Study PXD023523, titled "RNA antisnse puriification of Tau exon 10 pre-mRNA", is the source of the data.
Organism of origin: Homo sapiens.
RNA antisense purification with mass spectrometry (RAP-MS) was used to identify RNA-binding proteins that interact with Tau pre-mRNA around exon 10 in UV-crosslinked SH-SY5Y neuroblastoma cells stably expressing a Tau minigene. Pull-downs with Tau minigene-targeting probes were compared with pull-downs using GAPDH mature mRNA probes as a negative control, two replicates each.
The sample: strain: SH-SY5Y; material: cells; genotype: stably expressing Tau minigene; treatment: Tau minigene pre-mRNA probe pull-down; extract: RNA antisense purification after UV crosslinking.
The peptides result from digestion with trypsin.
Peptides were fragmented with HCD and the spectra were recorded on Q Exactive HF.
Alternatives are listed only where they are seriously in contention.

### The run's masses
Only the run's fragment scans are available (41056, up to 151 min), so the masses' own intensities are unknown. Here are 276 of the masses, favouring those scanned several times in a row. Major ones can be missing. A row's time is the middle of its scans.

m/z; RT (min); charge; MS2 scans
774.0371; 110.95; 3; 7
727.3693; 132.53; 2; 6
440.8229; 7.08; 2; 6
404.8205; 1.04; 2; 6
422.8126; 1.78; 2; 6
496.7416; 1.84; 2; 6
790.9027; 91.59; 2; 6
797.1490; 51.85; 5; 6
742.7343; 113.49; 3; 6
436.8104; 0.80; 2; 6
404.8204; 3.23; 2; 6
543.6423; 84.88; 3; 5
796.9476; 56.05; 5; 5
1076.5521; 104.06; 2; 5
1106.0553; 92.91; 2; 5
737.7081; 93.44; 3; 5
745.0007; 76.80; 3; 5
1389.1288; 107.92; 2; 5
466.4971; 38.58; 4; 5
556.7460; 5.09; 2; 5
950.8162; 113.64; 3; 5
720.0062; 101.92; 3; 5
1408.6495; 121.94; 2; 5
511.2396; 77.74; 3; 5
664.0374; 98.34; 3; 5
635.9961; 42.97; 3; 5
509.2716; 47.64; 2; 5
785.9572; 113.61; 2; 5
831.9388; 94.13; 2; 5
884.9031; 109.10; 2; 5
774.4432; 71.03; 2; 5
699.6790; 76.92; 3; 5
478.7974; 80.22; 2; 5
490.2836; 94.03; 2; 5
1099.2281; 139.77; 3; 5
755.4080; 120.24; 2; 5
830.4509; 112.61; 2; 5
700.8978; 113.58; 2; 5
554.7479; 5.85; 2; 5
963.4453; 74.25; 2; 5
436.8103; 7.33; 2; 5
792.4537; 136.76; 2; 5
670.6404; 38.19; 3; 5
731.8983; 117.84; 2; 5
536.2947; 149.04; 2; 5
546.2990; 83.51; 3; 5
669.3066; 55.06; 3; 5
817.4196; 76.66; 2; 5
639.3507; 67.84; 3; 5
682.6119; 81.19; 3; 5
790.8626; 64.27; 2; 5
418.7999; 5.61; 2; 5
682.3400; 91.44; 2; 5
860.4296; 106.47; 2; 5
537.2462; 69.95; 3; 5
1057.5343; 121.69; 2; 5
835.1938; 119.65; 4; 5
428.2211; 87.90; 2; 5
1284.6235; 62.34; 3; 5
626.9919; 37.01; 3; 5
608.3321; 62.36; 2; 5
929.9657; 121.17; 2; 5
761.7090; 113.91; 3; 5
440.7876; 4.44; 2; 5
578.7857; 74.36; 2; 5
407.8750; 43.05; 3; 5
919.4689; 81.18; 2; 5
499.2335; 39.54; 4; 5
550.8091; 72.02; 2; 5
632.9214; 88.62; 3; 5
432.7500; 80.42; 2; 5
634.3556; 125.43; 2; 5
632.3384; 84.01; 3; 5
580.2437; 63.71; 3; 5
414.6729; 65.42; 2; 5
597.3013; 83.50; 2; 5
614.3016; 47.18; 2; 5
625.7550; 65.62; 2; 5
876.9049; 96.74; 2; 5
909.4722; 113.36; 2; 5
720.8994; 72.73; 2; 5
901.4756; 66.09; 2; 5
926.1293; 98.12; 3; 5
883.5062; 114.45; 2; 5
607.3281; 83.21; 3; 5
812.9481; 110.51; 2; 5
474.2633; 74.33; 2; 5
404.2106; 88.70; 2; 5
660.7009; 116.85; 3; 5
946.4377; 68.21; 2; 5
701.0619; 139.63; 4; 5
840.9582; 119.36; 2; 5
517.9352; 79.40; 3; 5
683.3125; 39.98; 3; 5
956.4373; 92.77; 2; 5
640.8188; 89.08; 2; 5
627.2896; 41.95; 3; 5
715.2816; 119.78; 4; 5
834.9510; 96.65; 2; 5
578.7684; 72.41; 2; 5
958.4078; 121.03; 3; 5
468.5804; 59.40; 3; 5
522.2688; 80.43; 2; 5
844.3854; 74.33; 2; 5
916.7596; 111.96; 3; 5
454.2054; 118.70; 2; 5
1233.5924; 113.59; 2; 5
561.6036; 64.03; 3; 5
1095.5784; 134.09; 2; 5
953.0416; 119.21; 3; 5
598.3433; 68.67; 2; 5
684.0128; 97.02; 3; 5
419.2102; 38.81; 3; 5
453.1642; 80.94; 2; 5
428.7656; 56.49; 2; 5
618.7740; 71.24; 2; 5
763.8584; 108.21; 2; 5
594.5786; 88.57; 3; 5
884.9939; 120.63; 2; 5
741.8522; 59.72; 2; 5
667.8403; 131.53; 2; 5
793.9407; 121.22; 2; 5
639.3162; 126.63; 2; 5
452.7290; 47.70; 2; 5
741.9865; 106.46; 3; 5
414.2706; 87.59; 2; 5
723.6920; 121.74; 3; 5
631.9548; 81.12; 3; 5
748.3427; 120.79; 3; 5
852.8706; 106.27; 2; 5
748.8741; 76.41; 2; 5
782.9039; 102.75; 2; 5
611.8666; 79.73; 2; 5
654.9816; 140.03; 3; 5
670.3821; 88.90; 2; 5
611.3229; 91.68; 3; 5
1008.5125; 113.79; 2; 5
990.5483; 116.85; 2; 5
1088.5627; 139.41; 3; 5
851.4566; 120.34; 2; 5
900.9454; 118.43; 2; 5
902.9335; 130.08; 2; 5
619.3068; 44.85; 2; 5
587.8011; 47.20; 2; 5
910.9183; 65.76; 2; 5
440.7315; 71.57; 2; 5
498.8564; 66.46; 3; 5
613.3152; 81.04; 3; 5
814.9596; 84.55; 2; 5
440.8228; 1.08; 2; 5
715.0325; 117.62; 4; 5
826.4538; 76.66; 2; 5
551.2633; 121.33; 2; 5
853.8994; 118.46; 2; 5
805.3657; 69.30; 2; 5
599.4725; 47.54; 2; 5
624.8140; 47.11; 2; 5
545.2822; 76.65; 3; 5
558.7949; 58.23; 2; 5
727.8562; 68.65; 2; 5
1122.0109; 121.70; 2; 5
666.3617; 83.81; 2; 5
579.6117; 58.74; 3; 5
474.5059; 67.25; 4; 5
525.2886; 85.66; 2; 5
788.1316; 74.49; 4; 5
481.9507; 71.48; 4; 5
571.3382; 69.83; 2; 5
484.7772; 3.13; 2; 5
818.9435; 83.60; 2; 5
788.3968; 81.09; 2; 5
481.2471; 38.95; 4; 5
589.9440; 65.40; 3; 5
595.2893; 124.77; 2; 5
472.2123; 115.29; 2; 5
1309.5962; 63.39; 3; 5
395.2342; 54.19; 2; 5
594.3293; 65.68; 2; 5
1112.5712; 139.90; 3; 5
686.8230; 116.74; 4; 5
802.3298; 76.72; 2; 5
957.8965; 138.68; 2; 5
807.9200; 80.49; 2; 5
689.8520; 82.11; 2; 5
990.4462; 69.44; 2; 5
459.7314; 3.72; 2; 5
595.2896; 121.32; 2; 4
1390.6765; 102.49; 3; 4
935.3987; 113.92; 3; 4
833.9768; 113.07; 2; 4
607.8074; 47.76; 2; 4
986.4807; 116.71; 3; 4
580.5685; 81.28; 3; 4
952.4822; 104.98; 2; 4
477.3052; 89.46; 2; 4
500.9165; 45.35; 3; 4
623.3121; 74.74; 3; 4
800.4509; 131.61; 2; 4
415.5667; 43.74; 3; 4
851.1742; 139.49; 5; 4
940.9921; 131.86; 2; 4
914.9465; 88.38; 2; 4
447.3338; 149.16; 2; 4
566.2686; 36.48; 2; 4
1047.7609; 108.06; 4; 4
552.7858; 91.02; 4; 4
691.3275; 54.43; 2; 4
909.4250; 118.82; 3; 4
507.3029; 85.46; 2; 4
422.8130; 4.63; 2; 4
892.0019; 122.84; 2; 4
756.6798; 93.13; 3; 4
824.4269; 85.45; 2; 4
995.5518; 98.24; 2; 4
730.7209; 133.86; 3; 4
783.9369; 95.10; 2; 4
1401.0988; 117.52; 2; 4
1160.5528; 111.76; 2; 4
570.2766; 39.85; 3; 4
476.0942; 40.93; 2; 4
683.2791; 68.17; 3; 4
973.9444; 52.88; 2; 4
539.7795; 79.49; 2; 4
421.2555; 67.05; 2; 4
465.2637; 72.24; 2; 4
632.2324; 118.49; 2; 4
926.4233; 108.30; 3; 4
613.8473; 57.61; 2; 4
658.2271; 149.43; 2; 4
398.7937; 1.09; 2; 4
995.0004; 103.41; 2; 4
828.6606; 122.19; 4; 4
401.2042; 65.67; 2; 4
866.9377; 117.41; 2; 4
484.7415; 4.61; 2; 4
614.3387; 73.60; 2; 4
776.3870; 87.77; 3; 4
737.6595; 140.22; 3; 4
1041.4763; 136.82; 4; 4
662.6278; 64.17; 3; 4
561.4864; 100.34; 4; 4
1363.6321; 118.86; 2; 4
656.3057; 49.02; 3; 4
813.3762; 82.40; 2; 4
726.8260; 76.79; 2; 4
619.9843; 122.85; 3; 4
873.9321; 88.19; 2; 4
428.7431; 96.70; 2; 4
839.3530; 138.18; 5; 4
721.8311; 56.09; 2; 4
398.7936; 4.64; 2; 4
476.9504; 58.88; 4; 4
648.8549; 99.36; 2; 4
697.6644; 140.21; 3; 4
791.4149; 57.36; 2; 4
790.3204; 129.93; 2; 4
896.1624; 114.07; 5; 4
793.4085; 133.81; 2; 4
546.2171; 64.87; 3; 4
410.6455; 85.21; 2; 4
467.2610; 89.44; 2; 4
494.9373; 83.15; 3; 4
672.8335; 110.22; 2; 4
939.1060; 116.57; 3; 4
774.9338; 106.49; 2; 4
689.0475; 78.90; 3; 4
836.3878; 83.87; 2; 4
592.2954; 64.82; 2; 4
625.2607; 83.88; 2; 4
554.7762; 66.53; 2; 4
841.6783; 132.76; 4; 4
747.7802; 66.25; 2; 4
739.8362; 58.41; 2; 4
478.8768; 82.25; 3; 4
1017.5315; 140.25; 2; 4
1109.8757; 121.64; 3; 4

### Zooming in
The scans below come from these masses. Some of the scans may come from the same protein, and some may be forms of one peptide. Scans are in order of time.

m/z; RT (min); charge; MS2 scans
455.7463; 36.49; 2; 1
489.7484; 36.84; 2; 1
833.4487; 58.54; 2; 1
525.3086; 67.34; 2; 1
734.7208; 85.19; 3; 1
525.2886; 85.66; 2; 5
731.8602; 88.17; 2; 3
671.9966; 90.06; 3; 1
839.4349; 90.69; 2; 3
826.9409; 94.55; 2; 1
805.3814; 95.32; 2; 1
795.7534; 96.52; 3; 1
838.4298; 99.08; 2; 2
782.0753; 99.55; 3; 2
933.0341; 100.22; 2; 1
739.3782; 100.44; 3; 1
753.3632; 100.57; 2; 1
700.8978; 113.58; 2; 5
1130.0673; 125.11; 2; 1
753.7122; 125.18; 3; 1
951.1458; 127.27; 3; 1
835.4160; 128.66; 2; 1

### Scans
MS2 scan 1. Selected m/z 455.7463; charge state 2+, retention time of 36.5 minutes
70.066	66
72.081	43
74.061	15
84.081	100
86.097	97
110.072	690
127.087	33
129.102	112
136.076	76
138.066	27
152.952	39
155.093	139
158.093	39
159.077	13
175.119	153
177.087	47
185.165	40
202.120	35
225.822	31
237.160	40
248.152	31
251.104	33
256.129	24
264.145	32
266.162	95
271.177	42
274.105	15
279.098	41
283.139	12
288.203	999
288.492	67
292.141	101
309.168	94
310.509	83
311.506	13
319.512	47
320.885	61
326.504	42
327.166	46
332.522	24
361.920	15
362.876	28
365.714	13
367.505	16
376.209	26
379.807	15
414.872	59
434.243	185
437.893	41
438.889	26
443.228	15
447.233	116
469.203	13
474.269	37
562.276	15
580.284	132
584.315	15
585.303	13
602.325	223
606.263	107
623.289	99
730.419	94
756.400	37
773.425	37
Fragment annotation:
86.097: Imm-L/I
110.072: Imm-H
158.093: y1-NH3
175.119: y1
271.177: y2-NH3
288.203: y2
292.141: b2-NH3
309.168: b2
447.233: parent-NH3^2
474.269: y4
584.315: y5-H2O
585.303: y5-NH3
602.325: y5
606.263: b5-NH3
623.289: b5
756.400: y6-NH3
773.425: y6
First choice: HK(carb)QADIR, 90%
Protein: Propionyl-CoA carboxylase alpha chain, mitochondrial (PCCA, P05165)

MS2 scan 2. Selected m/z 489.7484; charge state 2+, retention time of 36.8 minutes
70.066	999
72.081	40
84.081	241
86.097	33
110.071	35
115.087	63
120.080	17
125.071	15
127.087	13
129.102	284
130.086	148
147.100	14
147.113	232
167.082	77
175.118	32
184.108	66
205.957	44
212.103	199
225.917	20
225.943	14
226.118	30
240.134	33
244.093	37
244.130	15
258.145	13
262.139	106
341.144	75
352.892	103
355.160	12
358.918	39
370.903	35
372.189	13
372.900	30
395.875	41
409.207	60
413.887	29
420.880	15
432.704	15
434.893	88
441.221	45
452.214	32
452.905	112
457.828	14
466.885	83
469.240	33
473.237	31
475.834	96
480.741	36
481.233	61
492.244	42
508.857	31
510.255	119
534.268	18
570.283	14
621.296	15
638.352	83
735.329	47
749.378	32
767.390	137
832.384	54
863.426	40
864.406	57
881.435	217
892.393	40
Fragment annotation:
70.066: Imm-P
84.081: Imm-K-NH3
120.080: Imm-F
129.102: y1-H2O
130.086: y1-NH3
147.113: y1
184.108: a2
212.103: b2
226.118: b4-H2O^2
240.134: int(EK-H2O)
244.093: int(NE)
244.130: y2-H2O
258.145: int(EK)
262.139: y2
341.144: b3
372.189: int(NEK)
409.207: y3
432.704: y7-NH3^2
441.221: y7^2
452.214: b4-NH3
469.240: b4
473.237: int(NEKT)
480.741: parent-H2O^2
481.233: parent-NH3^2
492.244: y4-H2O
510.255: y4
570.283: b5
638.352: y5
749.378: y6-H2O
767.390: y6
832.384: b7
863.426: y7-H2O
864.406: y7-NH3
881.435: y7
First choice: PNEKTFDK, 99%
Protein: Propionyl-CoA carboxylase alpha chain, mitochondrial (PCCA, P05165)

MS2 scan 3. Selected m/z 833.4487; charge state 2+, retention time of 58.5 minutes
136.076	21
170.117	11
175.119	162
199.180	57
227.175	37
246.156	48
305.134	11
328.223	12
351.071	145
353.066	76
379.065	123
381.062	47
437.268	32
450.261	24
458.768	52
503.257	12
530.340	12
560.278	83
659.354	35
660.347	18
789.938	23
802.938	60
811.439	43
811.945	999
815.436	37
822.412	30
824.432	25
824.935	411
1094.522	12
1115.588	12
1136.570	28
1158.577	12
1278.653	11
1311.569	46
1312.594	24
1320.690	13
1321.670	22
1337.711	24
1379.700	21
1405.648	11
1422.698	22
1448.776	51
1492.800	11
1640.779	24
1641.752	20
Fragment annotation:
136.076: Imm-Y
175.119: y1
199.180: a2
227.175: b2
328.223: b3
450.261: y7-NH3^2
458.768: y7^2
530.340: y4
824.935: parent-NH3^2
1158.577: y10-NH3
1320.690: b12
1422.698: y12-NH3
First choice: LITYGSDRTEALK(carb)R, 40%
Protein: Propionyl-CoA carboxylase alpha chain, mitochondrial (PCCA, P05165), if the peptide is right

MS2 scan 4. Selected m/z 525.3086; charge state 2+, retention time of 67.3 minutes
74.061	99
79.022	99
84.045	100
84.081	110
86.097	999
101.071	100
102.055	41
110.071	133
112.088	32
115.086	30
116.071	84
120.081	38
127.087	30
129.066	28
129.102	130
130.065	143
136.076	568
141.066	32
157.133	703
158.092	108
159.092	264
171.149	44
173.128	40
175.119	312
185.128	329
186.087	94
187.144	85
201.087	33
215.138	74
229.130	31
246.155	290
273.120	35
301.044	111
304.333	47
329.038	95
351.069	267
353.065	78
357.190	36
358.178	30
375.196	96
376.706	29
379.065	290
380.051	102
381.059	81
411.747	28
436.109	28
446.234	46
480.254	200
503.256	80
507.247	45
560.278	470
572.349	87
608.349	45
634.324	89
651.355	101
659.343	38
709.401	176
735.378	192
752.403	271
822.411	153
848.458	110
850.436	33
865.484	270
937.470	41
Fragment annotation:
74.061: Imm-T
86.097: Imm-L/I
112.088: Imm-R-NH3
120.081: Imm-F
157.133: a2
158.092: y1-NH3
175.119: y1
185.128: b2
187.144: int(IT-CO)
215.138: int(IT)
229.130: y2-NH3
246.155: y2
376.706: y6^2
480.254: y4
634.324: y5-NH3
651.355: y5
735.378: y6-NH3
752.403: y6
848.458: y7-NH3
865.484: y7
First choice: AIITK(carb)SFAR, 90%
Protein: Aconitate hydratase, mitochondrial (ACO2, Q99798)

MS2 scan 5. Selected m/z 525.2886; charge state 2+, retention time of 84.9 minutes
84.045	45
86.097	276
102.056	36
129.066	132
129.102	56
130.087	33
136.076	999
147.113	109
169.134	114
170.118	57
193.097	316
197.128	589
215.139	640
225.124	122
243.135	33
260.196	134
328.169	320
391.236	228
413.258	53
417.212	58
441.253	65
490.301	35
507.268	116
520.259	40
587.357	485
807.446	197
Fragment annotation:
84.045: Imm-E-H2O
86.097: Imm-L/I
102.056: a1
129.102: y1-H2O
130.087: y1-NH3
136.076: Imm-Y
147.113: y1
169.134: int(PV-CO)
197.128: int(PV)
215.139: a2
225.124: b2-H2O
243.135: b2
260.196: y2
328.169: int(PVM)
391.236: y3
417.212: int(GYPV)
441.253: int(PVMI)
490.301: y4
587.357: y5
807.446: y7
First choice: EIGYPVMIK, 99%
Protein: Propionyl-CoA carboxylase alpha chain, mitochondrial (PCCA, P05165)

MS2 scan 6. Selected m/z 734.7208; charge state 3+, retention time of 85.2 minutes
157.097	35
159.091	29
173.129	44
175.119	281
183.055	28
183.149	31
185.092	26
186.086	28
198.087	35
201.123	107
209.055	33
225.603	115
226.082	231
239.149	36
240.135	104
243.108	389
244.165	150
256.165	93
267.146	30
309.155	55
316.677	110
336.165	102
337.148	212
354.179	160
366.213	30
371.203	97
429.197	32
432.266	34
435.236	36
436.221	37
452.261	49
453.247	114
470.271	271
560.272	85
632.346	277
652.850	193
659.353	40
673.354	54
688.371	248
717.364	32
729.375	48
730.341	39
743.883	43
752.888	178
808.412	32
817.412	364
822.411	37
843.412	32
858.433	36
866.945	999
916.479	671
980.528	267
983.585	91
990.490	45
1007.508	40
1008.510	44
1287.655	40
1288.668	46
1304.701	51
Fragment annotation:
157.097: int(PS-CO)
173.129: int(SI-CO)
175.119: y1
185.092: int(PS)
201.123: int(SI)
226.082: b2-NH3
243.108: b2
316.677: y5^2
354.179: b3-NH3
371.203: b3
429.197: int(VEEA)
432.266: y3
452.261: b4-H2O
453.247: b4-NH3
470.271: b4
632.346: y5
652.850: y11^2
673.354: int(PSIFLD)
688.371: y12^2
730.341: y6-NH3
743.883: y13-H2O^2
752.888: y13^2
808.412: y14-H2O^2
817.412: y14^2
858.433: y15-NH3^2
866.945: y15^2
916.479: y16^2
980.528: y17^2
990.490: y8-NH3
1287.655: y11-NH3
1288.668: y11-NH3 M+1
1304.701: y11
First choice: NQKVVEEAPSIFLDAETRR, 99%
Protein: Propionyl-CoA carboxylase alpha chain, mitochondrial (PCCA, P05165)

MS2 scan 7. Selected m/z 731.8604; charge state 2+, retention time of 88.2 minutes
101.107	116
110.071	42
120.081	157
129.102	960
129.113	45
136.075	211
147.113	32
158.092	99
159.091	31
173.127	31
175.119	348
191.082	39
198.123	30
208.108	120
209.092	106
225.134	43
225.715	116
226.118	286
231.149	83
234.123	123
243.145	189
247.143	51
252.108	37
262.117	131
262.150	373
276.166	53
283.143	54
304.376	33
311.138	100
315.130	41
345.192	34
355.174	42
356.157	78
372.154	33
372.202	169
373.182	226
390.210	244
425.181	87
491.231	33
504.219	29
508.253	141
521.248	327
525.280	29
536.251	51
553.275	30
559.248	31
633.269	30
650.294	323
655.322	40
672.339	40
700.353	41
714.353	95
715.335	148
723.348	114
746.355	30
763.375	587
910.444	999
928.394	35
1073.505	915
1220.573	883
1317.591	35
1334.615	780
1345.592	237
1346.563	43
Fragment annotation:
101.107: a1
120.081: Imm-F
129.113: Imm-R
136.075: Imm-Y
158.092: y1-NH3
175.119: y1
225.134: b2-H2O
226.118: b2-NH3
234.123: int(NF-CO)
243.145: b2
262.117: int(NF)
276.166: y2
283.143: int(FY-CO)
311.138: int(FY)
372.202: b3-H2O
373.182: b3-NH3
390.210: b3
425.181: int(NFY)
504.219: y4-NH3
521.248: y4
525.280: a4
536.251: b4-NH3
553.275: b4
633.269: y5-NH3
650.294: y5
723.348: parent-NH3^2
746.355: y6-NH3
763.375: y6
910.444: y7
1073.505: b8
1220.573: y9
1317.591: y10-NH3
1334.615: y10
First choice: KNFYFLEMNTR, 99%
Protein: Propionyl-CoA carboxylase alpha chain, mitochondrial (PCCA, P05165)

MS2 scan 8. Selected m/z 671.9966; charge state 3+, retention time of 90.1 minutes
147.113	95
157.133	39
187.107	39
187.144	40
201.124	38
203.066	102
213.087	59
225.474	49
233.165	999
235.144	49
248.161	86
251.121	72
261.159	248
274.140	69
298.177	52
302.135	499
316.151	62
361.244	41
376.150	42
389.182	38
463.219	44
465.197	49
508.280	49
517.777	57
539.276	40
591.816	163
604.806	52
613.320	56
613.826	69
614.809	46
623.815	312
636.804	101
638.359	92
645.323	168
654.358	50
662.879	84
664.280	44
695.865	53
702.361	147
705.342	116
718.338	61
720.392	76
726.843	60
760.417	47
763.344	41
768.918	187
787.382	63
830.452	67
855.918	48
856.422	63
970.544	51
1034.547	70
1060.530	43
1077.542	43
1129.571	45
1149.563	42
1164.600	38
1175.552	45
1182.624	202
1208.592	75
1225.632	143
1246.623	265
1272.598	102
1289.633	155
Fragment annotation: no assignments
First choice: none found

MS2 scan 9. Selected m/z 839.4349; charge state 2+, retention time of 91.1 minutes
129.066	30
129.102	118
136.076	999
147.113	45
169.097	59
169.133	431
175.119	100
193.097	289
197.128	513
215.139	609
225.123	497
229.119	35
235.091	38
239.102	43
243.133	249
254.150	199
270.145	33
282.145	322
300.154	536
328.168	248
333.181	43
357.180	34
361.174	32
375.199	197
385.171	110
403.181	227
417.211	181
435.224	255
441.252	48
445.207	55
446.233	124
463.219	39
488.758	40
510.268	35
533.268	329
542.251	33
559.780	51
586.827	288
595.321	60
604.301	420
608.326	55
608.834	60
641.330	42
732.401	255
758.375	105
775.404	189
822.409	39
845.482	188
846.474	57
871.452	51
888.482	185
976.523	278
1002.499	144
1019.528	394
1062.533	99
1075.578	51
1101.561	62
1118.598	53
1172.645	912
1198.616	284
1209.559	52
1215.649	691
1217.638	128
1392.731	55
Against scan 5, the neutral mass is about 628.29 Da heavier. Shared peaks include that scan's b2 and y1. Moved by the same mass: that scan's y2 to 888.482 (y10 here), y3 to 1019.528 (y11 here), y4 to 1118.598 (y12 here), y5 to 1215.649 (y13 here).
Fragment annotation:
129.066: int(AG)
129.102: y1-H2O
136.076: Imm-Y
147.113: y1
169.133: int(PV-CO)
197.128: int(PV)
215.139: a2
225.123: b2-H2O
243.133: b2
282.145: b3-H2O
300.154: b3
328.168: int(PVM)
375.199: y5
417.211: int(GYPV)
435.224: a4
441.252: int(PVMI)
445.207: b4-H2O
446.233: y6
463.219: b4
510.268: y11^2
533.268: y7
604.301: y8
608.326: y13^2
608.834: y13^2 M+1
641.330: b6-H2O
758.375: y9-NH3
775.404: y9
871.452: y10-NH3
888.482: y10
1002.499: y11-NH3
1019.528: y11
1101.561: y12-NH3
1118.598: y12
1198.616: y13-NH3
1215.649: y13
First choice: EIGYPVMIK(carb)ASAGGGGK, 90%
Protein: Propionyl-CoA carboxylase alpha chain, mitochondrial (PCCA, P05165)

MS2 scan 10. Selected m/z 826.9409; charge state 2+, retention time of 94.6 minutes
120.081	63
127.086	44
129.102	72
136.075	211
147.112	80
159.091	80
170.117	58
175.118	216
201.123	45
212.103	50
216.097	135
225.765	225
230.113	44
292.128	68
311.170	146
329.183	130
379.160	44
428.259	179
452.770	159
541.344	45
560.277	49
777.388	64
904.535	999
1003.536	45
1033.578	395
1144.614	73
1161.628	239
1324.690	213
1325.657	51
Fragment annotation:
136.075: Imm-Y
175.118: y1
201.123: b2
216.097: int(SQ)
292.128: int(QY)
311.170: b3-H2O
329.183: b3
379.160: int(SQY)
428.259: y4
452.770: y8^2
541.344: y5
904.535: y8
1033.578: y9
1144.614: y10-NH3
1161.628: y10
1324.690: y11
First choice: LSQYQEPLH(ox)LPGVR, 50%; else LSQYQEP(ox)LHLPGVR, 25%
Too few site-determining ions to place the modification firmly.
Protein: Propionyl-CoA carboxylase alpha chain, mitochondrial (PCCA, P05165), if the peptide is right

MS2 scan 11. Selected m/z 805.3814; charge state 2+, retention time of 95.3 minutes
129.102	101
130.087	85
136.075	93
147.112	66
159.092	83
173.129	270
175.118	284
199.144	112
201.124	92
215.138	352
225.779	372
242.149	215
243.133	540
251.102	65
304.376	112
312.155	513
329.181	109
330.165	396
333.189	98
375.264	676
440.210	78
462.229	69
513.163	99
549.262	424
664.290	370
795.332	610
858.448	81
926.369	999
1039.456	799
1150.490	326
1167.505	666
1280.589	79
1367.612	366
Fragment annotation:
173.129: int(SI-CO)
175.118: y1
201.124: int(SI)
215.138: a2
242.149: int(IQ)
243.133: b2
312.155: b3-H2O
329.181: int(SIQ)
330.165: b3
333.189: y3
462.229: y4
549.262: y5
664.290: y6
795.332: y7
926.369: y8
1039.456: y9
1150.490: y10-NH3
1167.505: y10
1280.589: y11
1367.612: y12
First choice: IESIQLMMDSETGR, 99%
Protein: RNA-binding protein 39 (RBM39, Q14498)

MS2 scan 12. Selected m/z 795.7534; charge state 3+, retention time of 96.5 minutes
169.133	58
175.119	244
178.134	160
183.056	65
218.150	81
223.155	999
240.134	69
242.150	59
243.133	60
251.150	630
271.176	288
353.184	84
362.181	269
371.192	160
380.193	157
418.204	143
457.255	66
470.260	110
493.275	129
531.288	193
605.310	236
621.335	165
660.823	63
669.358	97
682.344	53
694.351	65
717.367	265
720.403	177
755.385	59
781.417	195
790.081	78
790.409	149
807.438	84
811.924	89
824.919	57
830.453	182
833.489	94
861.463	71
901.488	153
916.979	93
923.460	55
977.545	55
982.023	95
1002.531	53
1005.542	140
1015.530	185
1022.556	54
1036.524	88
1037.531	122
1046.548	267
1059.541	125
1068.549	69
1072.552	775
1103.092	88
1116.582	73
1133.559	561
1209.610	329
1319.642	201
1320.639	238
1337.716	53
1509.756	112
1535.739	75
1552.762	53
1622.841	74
Fragment annotation: no assignments
First choice: no peptide assigned

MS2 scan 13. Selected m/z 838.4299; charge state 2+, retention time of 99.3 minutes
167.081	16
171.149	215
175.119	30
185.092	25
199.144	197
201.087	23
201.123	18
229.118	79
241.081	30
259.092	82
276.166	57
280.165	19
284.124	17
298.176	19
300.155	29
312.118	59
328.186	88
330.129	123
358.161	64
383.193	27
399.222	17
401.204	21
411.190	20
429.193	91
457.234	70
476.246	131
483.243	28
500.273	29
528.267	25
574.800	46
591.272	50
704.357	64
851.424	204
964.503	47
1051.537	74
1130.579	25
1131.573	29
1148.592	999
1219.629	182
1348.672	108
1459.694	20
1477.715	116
Fragment annotation:
167.081: int(PS-H2O)
171.149: a2
175.119: y1
185.092: int(PS)
199.144: b2
201.087: int(EA)
201.123: int(SI)
229.118: int(VE)
241.081: int(EE-H2O)
259.092: int(EE)
276.166: y2
280.165: int(PSI-H2O)
298.176: int(PSI)
300.155: int(LDA)
312.118: int(EEA-H2O)
328.186: b3
330.129: int(EEA)
358.161: int(VEE)
476.246: y4
500.273: a5
528.267: b5
574.800: y10^2
591.272: y5
704.357: y6
851.424: y7
964.503: y8
1051.537: y9
1130.579: y10-H2O
1131.573: y10-NH3
1148.592: y10
1219.629: y11
1348.672: y12
1459.694: y13-H2O
1477.715: y13
First choice: VVEEAPSIFLDAETR, 99%
Protein: Propionyl-CoA carboxylase alpha chain, mitochondrial (PCCA, P05165)

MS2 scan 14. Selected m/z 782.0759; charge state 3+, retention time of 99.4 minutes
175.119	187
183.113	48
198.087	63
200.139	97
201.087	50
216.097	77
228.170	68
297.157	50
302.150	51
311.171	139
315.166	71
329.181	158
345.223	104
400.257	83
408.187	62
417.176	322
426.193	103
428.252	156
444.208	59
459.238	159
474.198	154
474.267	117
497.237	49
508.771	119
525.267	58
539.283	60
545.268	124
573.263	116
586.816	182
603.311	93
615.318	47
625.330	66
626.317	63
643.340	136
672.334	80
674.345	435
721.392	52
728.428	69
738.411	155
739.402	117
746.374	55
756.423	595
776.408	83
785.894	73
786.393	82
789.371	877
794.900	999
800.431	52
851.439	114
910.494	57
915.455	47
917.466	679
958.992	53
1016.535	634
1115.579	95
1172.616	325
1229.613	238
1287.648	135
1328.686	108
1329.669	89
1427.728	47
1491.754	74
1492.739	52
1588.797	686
Fragment annotation:
175.119: y1
183.113: b2-NH3
198.087: int(NT-H2O)
200.139: b2
201.087: int(AE)
216.097: int(NT)
228.170: int(VK)
297.157: int(VNT-H2O)
302.150: int(PGF)
311.171: b3-H2O
315.166: int(VNT)
329.181: b3
345.223: y3
400.257: a4
417.176: int(PGFD)
428.252: b4
444.208: int(EVNT)
459.238: y8^2
474.198: int(PGFDG)
474.267: y4
508.771: y9^2
525.267: b5-NH3
573.263: int(PGFDGV)
586.816: y11^2
603.311: y5
625.330: b6-H2O
626.317: b6-NH3
643.340: b6
674.345: y6
728.428: a7
738.411: b7-H2O
739.402: b7-NH3
746.374: y14^2
756.423: b7
776.408: parent-NH3^3
785.894: y15-H2O^2
786.393: y15-NH3^2
789.371: y7
794.900: y15^2
851.439: y16^2
910.494: b9
917.466: y8
958.992: y18^2
1016.535: y9
1172.616: parent^2
1229.613: b12
1287.648: y12
1328.686: b13
1491.754: y14
1588.797: y15
First choice: KAEVNTIPGFDGVVKDAEEAVR, 99%
Protein: Propionyl-CoA carboxylase alpha chain, mitochondrial (PCCA, P05165)

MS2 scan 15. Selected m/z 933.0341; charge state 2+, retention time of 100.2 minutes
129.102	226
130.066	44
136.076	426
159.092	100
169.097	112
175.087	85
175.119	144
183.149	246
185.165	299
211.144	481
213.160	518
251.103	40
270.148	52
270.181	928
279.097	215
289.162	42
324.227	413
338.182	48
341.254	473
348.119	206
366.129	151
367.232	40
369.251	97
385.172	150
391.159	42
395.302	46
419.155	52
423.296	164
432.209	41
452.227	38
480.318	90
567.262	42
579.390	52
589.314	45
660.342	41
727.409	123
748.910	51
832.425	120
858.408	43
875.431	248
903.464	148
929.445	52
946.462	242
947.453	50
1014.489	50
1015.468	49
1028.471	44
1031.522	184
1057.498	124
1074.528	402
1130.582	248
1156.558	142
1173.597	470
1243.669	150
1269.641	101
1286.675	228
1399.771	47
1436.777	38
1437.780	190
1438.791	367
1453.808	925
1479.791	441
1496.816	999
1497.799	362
Fragment annotation:
175.119: y1
183.149: int(PI-CO)
185.165: a2
211.144: int(PI)
213.160: b2
270.181: b3
289.162: y2
324.227: int(PII)
341.254: a4
367.232: int(LGVP)
369.251: b4
423.296: int(VPII)
579.390: b6
660.342: y5
748.910: y13^2
858.408: y7-NH3
875.431: y7
929.445: y8-NH3
946.462: y8
1057.498: y9-NH3
1074.528: y9
1173.597: y10
1286.675: y11
1399.771: y12
1479.791: y13-NH3
1496.816: y13
First choice: VLGVPIIVQASQAEK(carb)NR, 90%
Protein: RNA-binding protein 39 (RBM39, Q14498)

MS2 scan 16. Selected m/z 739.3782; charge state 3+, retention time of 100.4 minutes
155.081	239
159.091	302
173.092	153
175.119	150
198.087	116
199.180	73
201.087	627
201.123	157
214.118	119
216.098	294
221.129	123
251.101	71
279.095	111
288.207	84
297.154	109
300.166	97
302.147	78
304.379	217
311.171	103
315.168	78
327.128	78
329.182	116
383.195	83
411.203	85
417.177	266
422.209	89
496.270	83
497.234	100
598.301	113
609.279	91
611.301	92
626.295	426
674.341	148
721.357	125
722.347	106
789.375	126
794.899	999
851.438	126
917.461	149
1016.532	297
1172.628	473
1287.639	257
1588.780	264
Relative to scan 14, this peptide measures about 128.09 Da lighter. The peaks in common include scan 14's y6, y7, y8, y9, y12, y15, y15^2 and y16^2. Moved by the same mass: that scan's b3 to 201.087 (b2 here).
Fragment annotation:
155.081: int(PG)
173.092: a2
175.119: y1
198.087: int(NT-H2O)
201.087: b2
214.118: int(VN)
216.098: int(NT)
297.154: int(VNT-H2O)
302.147: int(PGF)
311.171: int(NTI-H2O)
315.168: int(VNT)
329.182: int(NTI)
417.177: int(PGFD)
497.234: b5-H2O
611.301: b6-NH3
674.341: y6
789.375: y7
794.899: y15^2
851.438: y16^2
917.461: y8
1016.532: y9
1172.628: y11
1287.639: y12
1588.780: y15
First choice: AEVNTIPGFDGVVKDAEEAVR, 99%
Protein: Propionyl-CoA carboxylase alpha chain, mitochondrial (PCCA, P05165)

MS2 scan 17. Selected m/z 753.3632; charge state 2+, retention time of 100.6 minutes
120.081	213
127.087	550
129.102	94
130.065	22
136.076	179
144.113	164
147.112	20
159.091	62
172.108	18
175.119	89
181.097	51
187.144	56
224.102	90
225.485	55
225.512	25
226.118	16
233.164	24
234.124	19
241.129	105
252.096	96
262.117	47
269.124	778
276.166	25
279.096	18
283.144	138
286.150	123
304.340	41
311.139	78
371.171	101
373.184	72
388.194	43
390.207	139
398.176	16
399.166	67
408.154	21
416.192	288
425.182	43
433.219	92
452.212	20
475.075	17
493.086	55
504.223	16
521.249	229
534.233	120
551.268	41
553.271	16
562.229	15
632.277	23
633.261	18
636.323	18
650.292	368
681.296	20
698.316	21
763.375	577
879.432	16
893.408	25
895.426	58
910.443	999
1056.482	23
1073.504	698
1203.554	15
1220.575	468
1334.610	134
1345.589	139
Relative to scan 7, this peptide measures about 43.01 Da heavier. Shared peaks include scan 7's y1, y2, y4, y5, y6, y7, y9 and y10. Moved by the same mass: scan 7's b2 to 286.150, b3 to 433.219.
Fragment annotation:
120.081: Imm-F
136.076: Imm-Y
144.113: a1
175.119: y1
234.124: int(NF-CO)
262.117: int(NF)
269.124: b2-NH3
276.166: y2
283.144: int(FY-CO)
286.150: b2
311.139: int(FY)
373.184: y3-NH3
390.207: y3
416.192: b3-NH3
425.182: int(NFY)
433.219: b3
504.223: y4-NH3
521.249: y4
632.277: y5-H2O
633.261: y5-NH3
650.292: y5
763.375: y6
910.443: y7
1056.482: y8-NH3
1073.504: y8
1203.554: y9-NH3
1220.575: y9
1334.610: y10
First choice: K(carb)NFYFLEMNTR, 90%
Protein: Propionyl-CoA carboxylase alpha chain, mitochondrial (PCCA, P05165)

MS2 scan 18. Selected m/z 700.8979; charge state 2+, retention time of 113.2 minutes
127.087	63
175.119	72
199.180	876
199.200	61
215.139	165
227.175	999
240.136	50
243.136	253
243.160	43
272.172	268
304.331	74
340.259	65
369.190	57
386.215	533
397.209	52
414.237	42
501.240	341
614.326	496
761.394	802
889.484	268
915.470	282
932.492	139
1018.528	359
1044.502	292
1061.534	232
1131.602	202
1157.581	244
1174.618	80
Fragment annotation:
175.119: y1
199.180: a2
215.139: int(IE-CO)
227.175: b2
243.136: int(IE)
272.172: y2
340.259: b3
369.190: y3-NH3
386.215: y3
414.237: int(IEK(carb))
501.240: y4
614.326: y5
761.394: y6
915.470: y7-NH3
932.492: y7
1044.502: y8-NH3
1061.534: y8
1174.618: y9
First choice: LLIEK(carb)FIDNPR, 90%
Protein: Propionyl-CoA carboxylase alpha chain, mitochondrial (PCCA, P05165)

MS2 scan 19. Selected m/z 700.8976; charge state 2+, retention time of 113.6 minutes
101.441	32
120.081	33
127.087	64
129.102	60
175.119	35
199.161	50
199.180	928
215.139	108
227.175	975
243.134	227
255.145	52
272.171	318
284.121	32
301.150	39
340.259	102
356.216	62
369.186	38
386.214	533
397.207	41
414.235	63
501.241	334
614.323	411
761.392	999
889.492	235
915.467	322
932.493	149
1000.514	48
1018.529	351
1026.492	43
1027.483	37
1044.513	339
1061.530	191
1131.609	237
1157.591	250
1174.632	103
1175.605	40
Same precursor as scan 18 and at about the same time. Recurring here: that scan's y1, y2, y3, y4, y5, y6, y7 and y8.
Fragment annotation:
120.081: Imm-F
175.119: y1
199.180: a2
215.139: int(IE-CO)
227.175: b2
243.134: int(IE)
255.145: y2-NH3
272.171: y2
301.150: int(EK(carb))
340.259: b3
356.216: int(LIE)
369.186: y3-NH3
386.214: y3
414.235: int(IEK(carb))
501.241: y4
614.323: y5
761.392: y6
915.467: y7-NH3
932.493: y7
1044.513: y8-NH3
1061.530: y8
1157.591: y9-NH3
First choice: LLIEK(carb)FIDNPR, 90%
Protein: Propionyl-CoA carboxylase alpha chain, mitochondrial (PCCA, P05165)

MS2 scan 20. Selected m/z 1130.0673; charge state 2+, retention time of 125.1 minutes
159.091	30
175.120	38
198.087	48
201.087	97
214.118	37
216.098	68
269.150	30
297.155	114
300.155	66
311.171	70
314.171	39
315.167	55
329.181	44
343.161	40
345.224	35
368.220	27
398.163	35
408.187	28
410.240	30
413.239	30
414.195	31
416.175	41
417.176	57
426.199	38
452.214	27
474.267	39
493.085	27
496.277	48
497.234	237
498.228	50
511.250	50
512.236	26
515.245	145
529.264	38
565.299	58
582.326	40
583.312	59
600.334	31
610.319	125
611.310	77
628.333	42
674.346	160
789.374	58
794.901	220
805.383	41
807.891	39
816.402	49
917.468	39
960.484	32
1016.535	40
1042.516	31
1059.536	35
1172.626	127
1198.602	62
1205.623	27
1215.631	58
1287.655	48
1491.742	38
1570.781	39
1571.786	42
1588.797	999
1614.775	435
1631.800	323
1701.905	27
Fragment annotation: no assignments
First choice: unknown

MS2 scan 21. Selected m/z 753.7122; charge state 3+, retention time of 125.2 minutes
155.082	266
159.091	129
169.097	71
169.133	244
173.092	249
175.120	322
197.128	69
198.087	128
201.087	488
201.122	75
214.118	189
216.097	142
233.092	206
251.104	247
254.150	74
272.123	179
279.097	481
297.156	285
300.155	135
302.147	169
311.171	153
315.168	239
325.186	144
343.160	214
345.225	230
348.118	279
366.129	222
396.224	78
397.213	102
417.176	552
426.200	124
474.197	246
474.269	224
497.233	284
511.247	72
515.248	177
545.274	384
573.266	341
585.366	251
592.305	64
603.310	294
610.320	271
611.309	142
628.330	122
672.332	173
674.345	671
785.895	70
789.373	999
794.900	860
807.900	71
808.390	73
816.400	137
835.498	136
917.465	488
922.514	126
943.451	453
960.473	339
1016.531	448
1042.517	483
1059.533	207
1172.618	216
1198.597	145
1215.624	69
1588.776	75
Against scan 16, the neutral mass is about 43.00 Da heavier. Recurring here: scan 16's b2, y1, y6 and y7. Moved by the same mass, divided by the ion's charge: scan 16's y8 to 960.473, y9 to 1059.533, y11 to 1215.624, y15^2 to 816.400.
Fragment annotation:
155.082: int(PG)
173.092: a2
175.120: y1
198.087: int(NT-H2O)
201.087: b2
214.118: int(VN)
216.097: int(NT)
272.123: int(DGV)
297.156: int(VNT-H2O)
300.155: b3
302.147: int(PGF)
315.168: int(VNT)
343.160: int(EVN)
345.225: y3
417.176: int(PGFD)
474.197: int(PGFDG)
474.269: y4
497.233: b5-H2O
515.248: b5
573.266: int(PGFDGV)
603.310: y5
610.320: b6-H2O
611.309: b6-NH3
628.330: b6
674.345: y6
789.373: y7
807.900: y15-NH3^2
816.400: y15^2
943.451: y8-NH3
960.473: y8
1042.517: y9-NH3
1059.533: y9
1198.597: y11-NH3
1215.624: y11
First choice: AEVNTIPGFDGVVK(carb)DAEEAVR, 85%
Protein: Propionyl-CoA carboxylase alpha chain, mitochondrial (PCCA, P05165)

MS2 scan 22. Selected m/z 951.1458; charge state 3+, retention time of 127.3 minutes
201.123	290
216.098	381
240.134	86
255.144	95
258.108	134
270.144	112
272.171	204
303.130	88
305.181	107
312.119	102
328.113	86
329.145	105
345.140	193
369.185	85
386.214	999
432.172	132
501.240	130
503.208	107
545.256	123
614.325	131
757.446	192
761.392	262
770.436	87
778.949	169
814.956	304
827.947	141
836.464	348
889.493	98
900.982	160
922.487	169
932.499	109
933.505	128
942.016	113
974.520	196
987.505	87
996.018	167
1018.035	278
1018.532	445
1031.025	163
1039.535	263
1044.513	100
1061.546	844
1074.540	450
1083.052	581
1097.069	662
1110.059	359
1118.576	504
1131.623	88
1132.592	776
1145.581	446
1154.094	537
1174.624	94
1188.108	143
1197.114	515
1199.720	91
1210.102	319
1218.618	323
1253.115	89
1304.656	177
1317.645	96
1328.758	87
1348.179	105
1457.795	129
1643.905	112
Against scan 18, the neutral mass is about 1450.63 Da heavier. The peaks in common include scan 18's y2, y3, y4, y5, y6, y7, y8 and y9.
Fragment annotation:
201.123: b2
216.098: int(SQ)
255.144: y2-NH3
258.108: int(QE)
270.144: b3-H2O
272.171: y2
303.130: int(SSQ)
329.145: int(QEA)
345.140: int(SQE)
369.185: y3-NH3
386.214: y3
432.172: int(SSQE)
501.240: y4
545.256: b5
614.325: y5
761.392: y6
770.436: y12-NH3^2
778.949: y12^2
827.947: y13-NH3^2
836.464: y13^2
922.487: y15^2
932.499: y7
933.505: y7 M+1
987.505: y16-NH3^2
996.018: y16^2
1031.025: y17-NH3^2
1039.535: y17^2
1044.513: y8-NH3
1061.546: y8
1074.540: y18-NH3^2
1083.052: y18^2
1110.059: y19-NH3^2
1118.576: y19^2
1145.581: y20-NH3^2
1154.094: y20^2
1174.624: y9
1210.102: y21-NH3^2
1218.618: y21^2
1317.645: y23-NH3^2
First choice: LSSQEAASSFGDDRLLIEK(carb)FIDNPR, 80%
Protein: Propionyl-CoA carboxylase alpha chain, mitochondrial (PCCA, P05165), if the peptide is right

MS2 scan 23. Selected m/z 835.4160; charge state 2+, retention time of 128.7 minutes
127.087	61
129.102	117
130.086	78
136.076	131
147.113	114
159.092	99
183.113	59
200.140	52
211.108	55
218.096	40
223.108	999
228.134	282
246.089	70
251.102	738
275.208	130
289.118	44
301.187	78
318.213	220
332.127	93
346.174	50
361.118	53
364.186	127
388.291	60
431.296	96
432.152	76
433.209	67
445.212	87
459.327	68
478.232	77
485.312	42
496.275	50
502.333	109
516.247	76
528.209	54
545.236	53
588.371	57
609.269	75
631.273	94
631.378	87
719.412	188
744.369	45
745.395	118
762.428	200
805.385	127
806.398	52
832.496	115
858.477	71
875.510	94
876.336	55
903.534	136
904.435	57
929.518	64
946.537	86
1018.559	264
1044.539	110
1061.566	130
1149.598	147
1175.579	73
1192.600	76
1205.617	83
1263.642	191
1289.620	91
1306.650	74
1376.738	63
Fragment annotation: no assignments
First choice: no reliable match

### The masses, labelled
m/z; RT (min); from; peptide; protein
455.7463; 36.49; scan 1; HK(carb)QADIR; PCCA
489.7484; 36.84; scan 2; PNEKTFDK; PCCA
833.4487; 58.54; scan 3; LITYGSDRTEALK(carb)R (only a guess); PCCA, if the peptide is right
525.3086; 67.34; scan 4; AIITK(carb)SFAR; ACO2
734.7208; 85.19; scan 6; NQKVVEEAPSIFLDAETRR; PCCA
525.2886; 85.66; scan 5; EIGYPVMIK; PCCA
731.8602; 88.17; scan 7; KNFYFLEMNTR; PCCA
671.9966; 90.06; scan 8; not assigned; -
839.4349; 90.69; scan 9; EIGYPVMIK(carb)ASAGGGGK; PCCA
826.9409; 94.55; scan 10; LSQYQEPLH(ox)LPGVR (uncertain); PCCA, if the peptide is right
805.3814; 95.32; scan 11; IESIQLMMDSETGR; RBM39
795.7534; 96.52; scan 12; not assigned; -
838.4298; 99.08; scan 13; VVEEAPSIFLDAETR; PCCA
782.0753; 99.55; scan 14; KAEVNTIPGFDGVVKDAEEAVR; PCCA
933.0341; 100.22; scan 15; VLGVPIIVQASQAEK(carb)NR; RBM39
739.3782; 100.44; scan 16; AEVNTIPGFDGVVKDAEEAVR; PCCA
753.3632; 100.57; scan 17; K(carb)NFYFLEMNTR; PCCA
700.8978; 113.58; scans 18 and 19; LLIEK(carb)FIDNPR; PCCA
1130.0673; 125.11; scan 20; not assigned; -
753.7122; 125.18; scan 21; AEVNTIPGFDGVVK(carb)DAEEAVR; PCCA
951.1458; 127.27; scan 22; LSSQEAASSFGDDRLLIEK(carb)FIDNPR (uncertain); PCCA, if the peptide is right
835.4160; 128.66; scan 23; not assigned; -

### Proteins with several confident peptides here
- Scans 1, 2, 5, 6, 7, 9, 13, 14, 16, 17, 18, 19 and 21: 10 peptides of Propionyl-CoA carboxylase alpha chain, mitochondrial (PCCA, P05165). These scans cover residues 58-65, 186-207, 211-227, 258-268, 296-314, 343-353 and 384-390 of its 728 residues. Scans 3, 10 and 22 may belong here too.
- Scans 11 and 15: 2 peptides of RNA-binding protein 39 (RBM39, Q14498). These scans cover residues 218-234 and 276-289 of its 530 residues.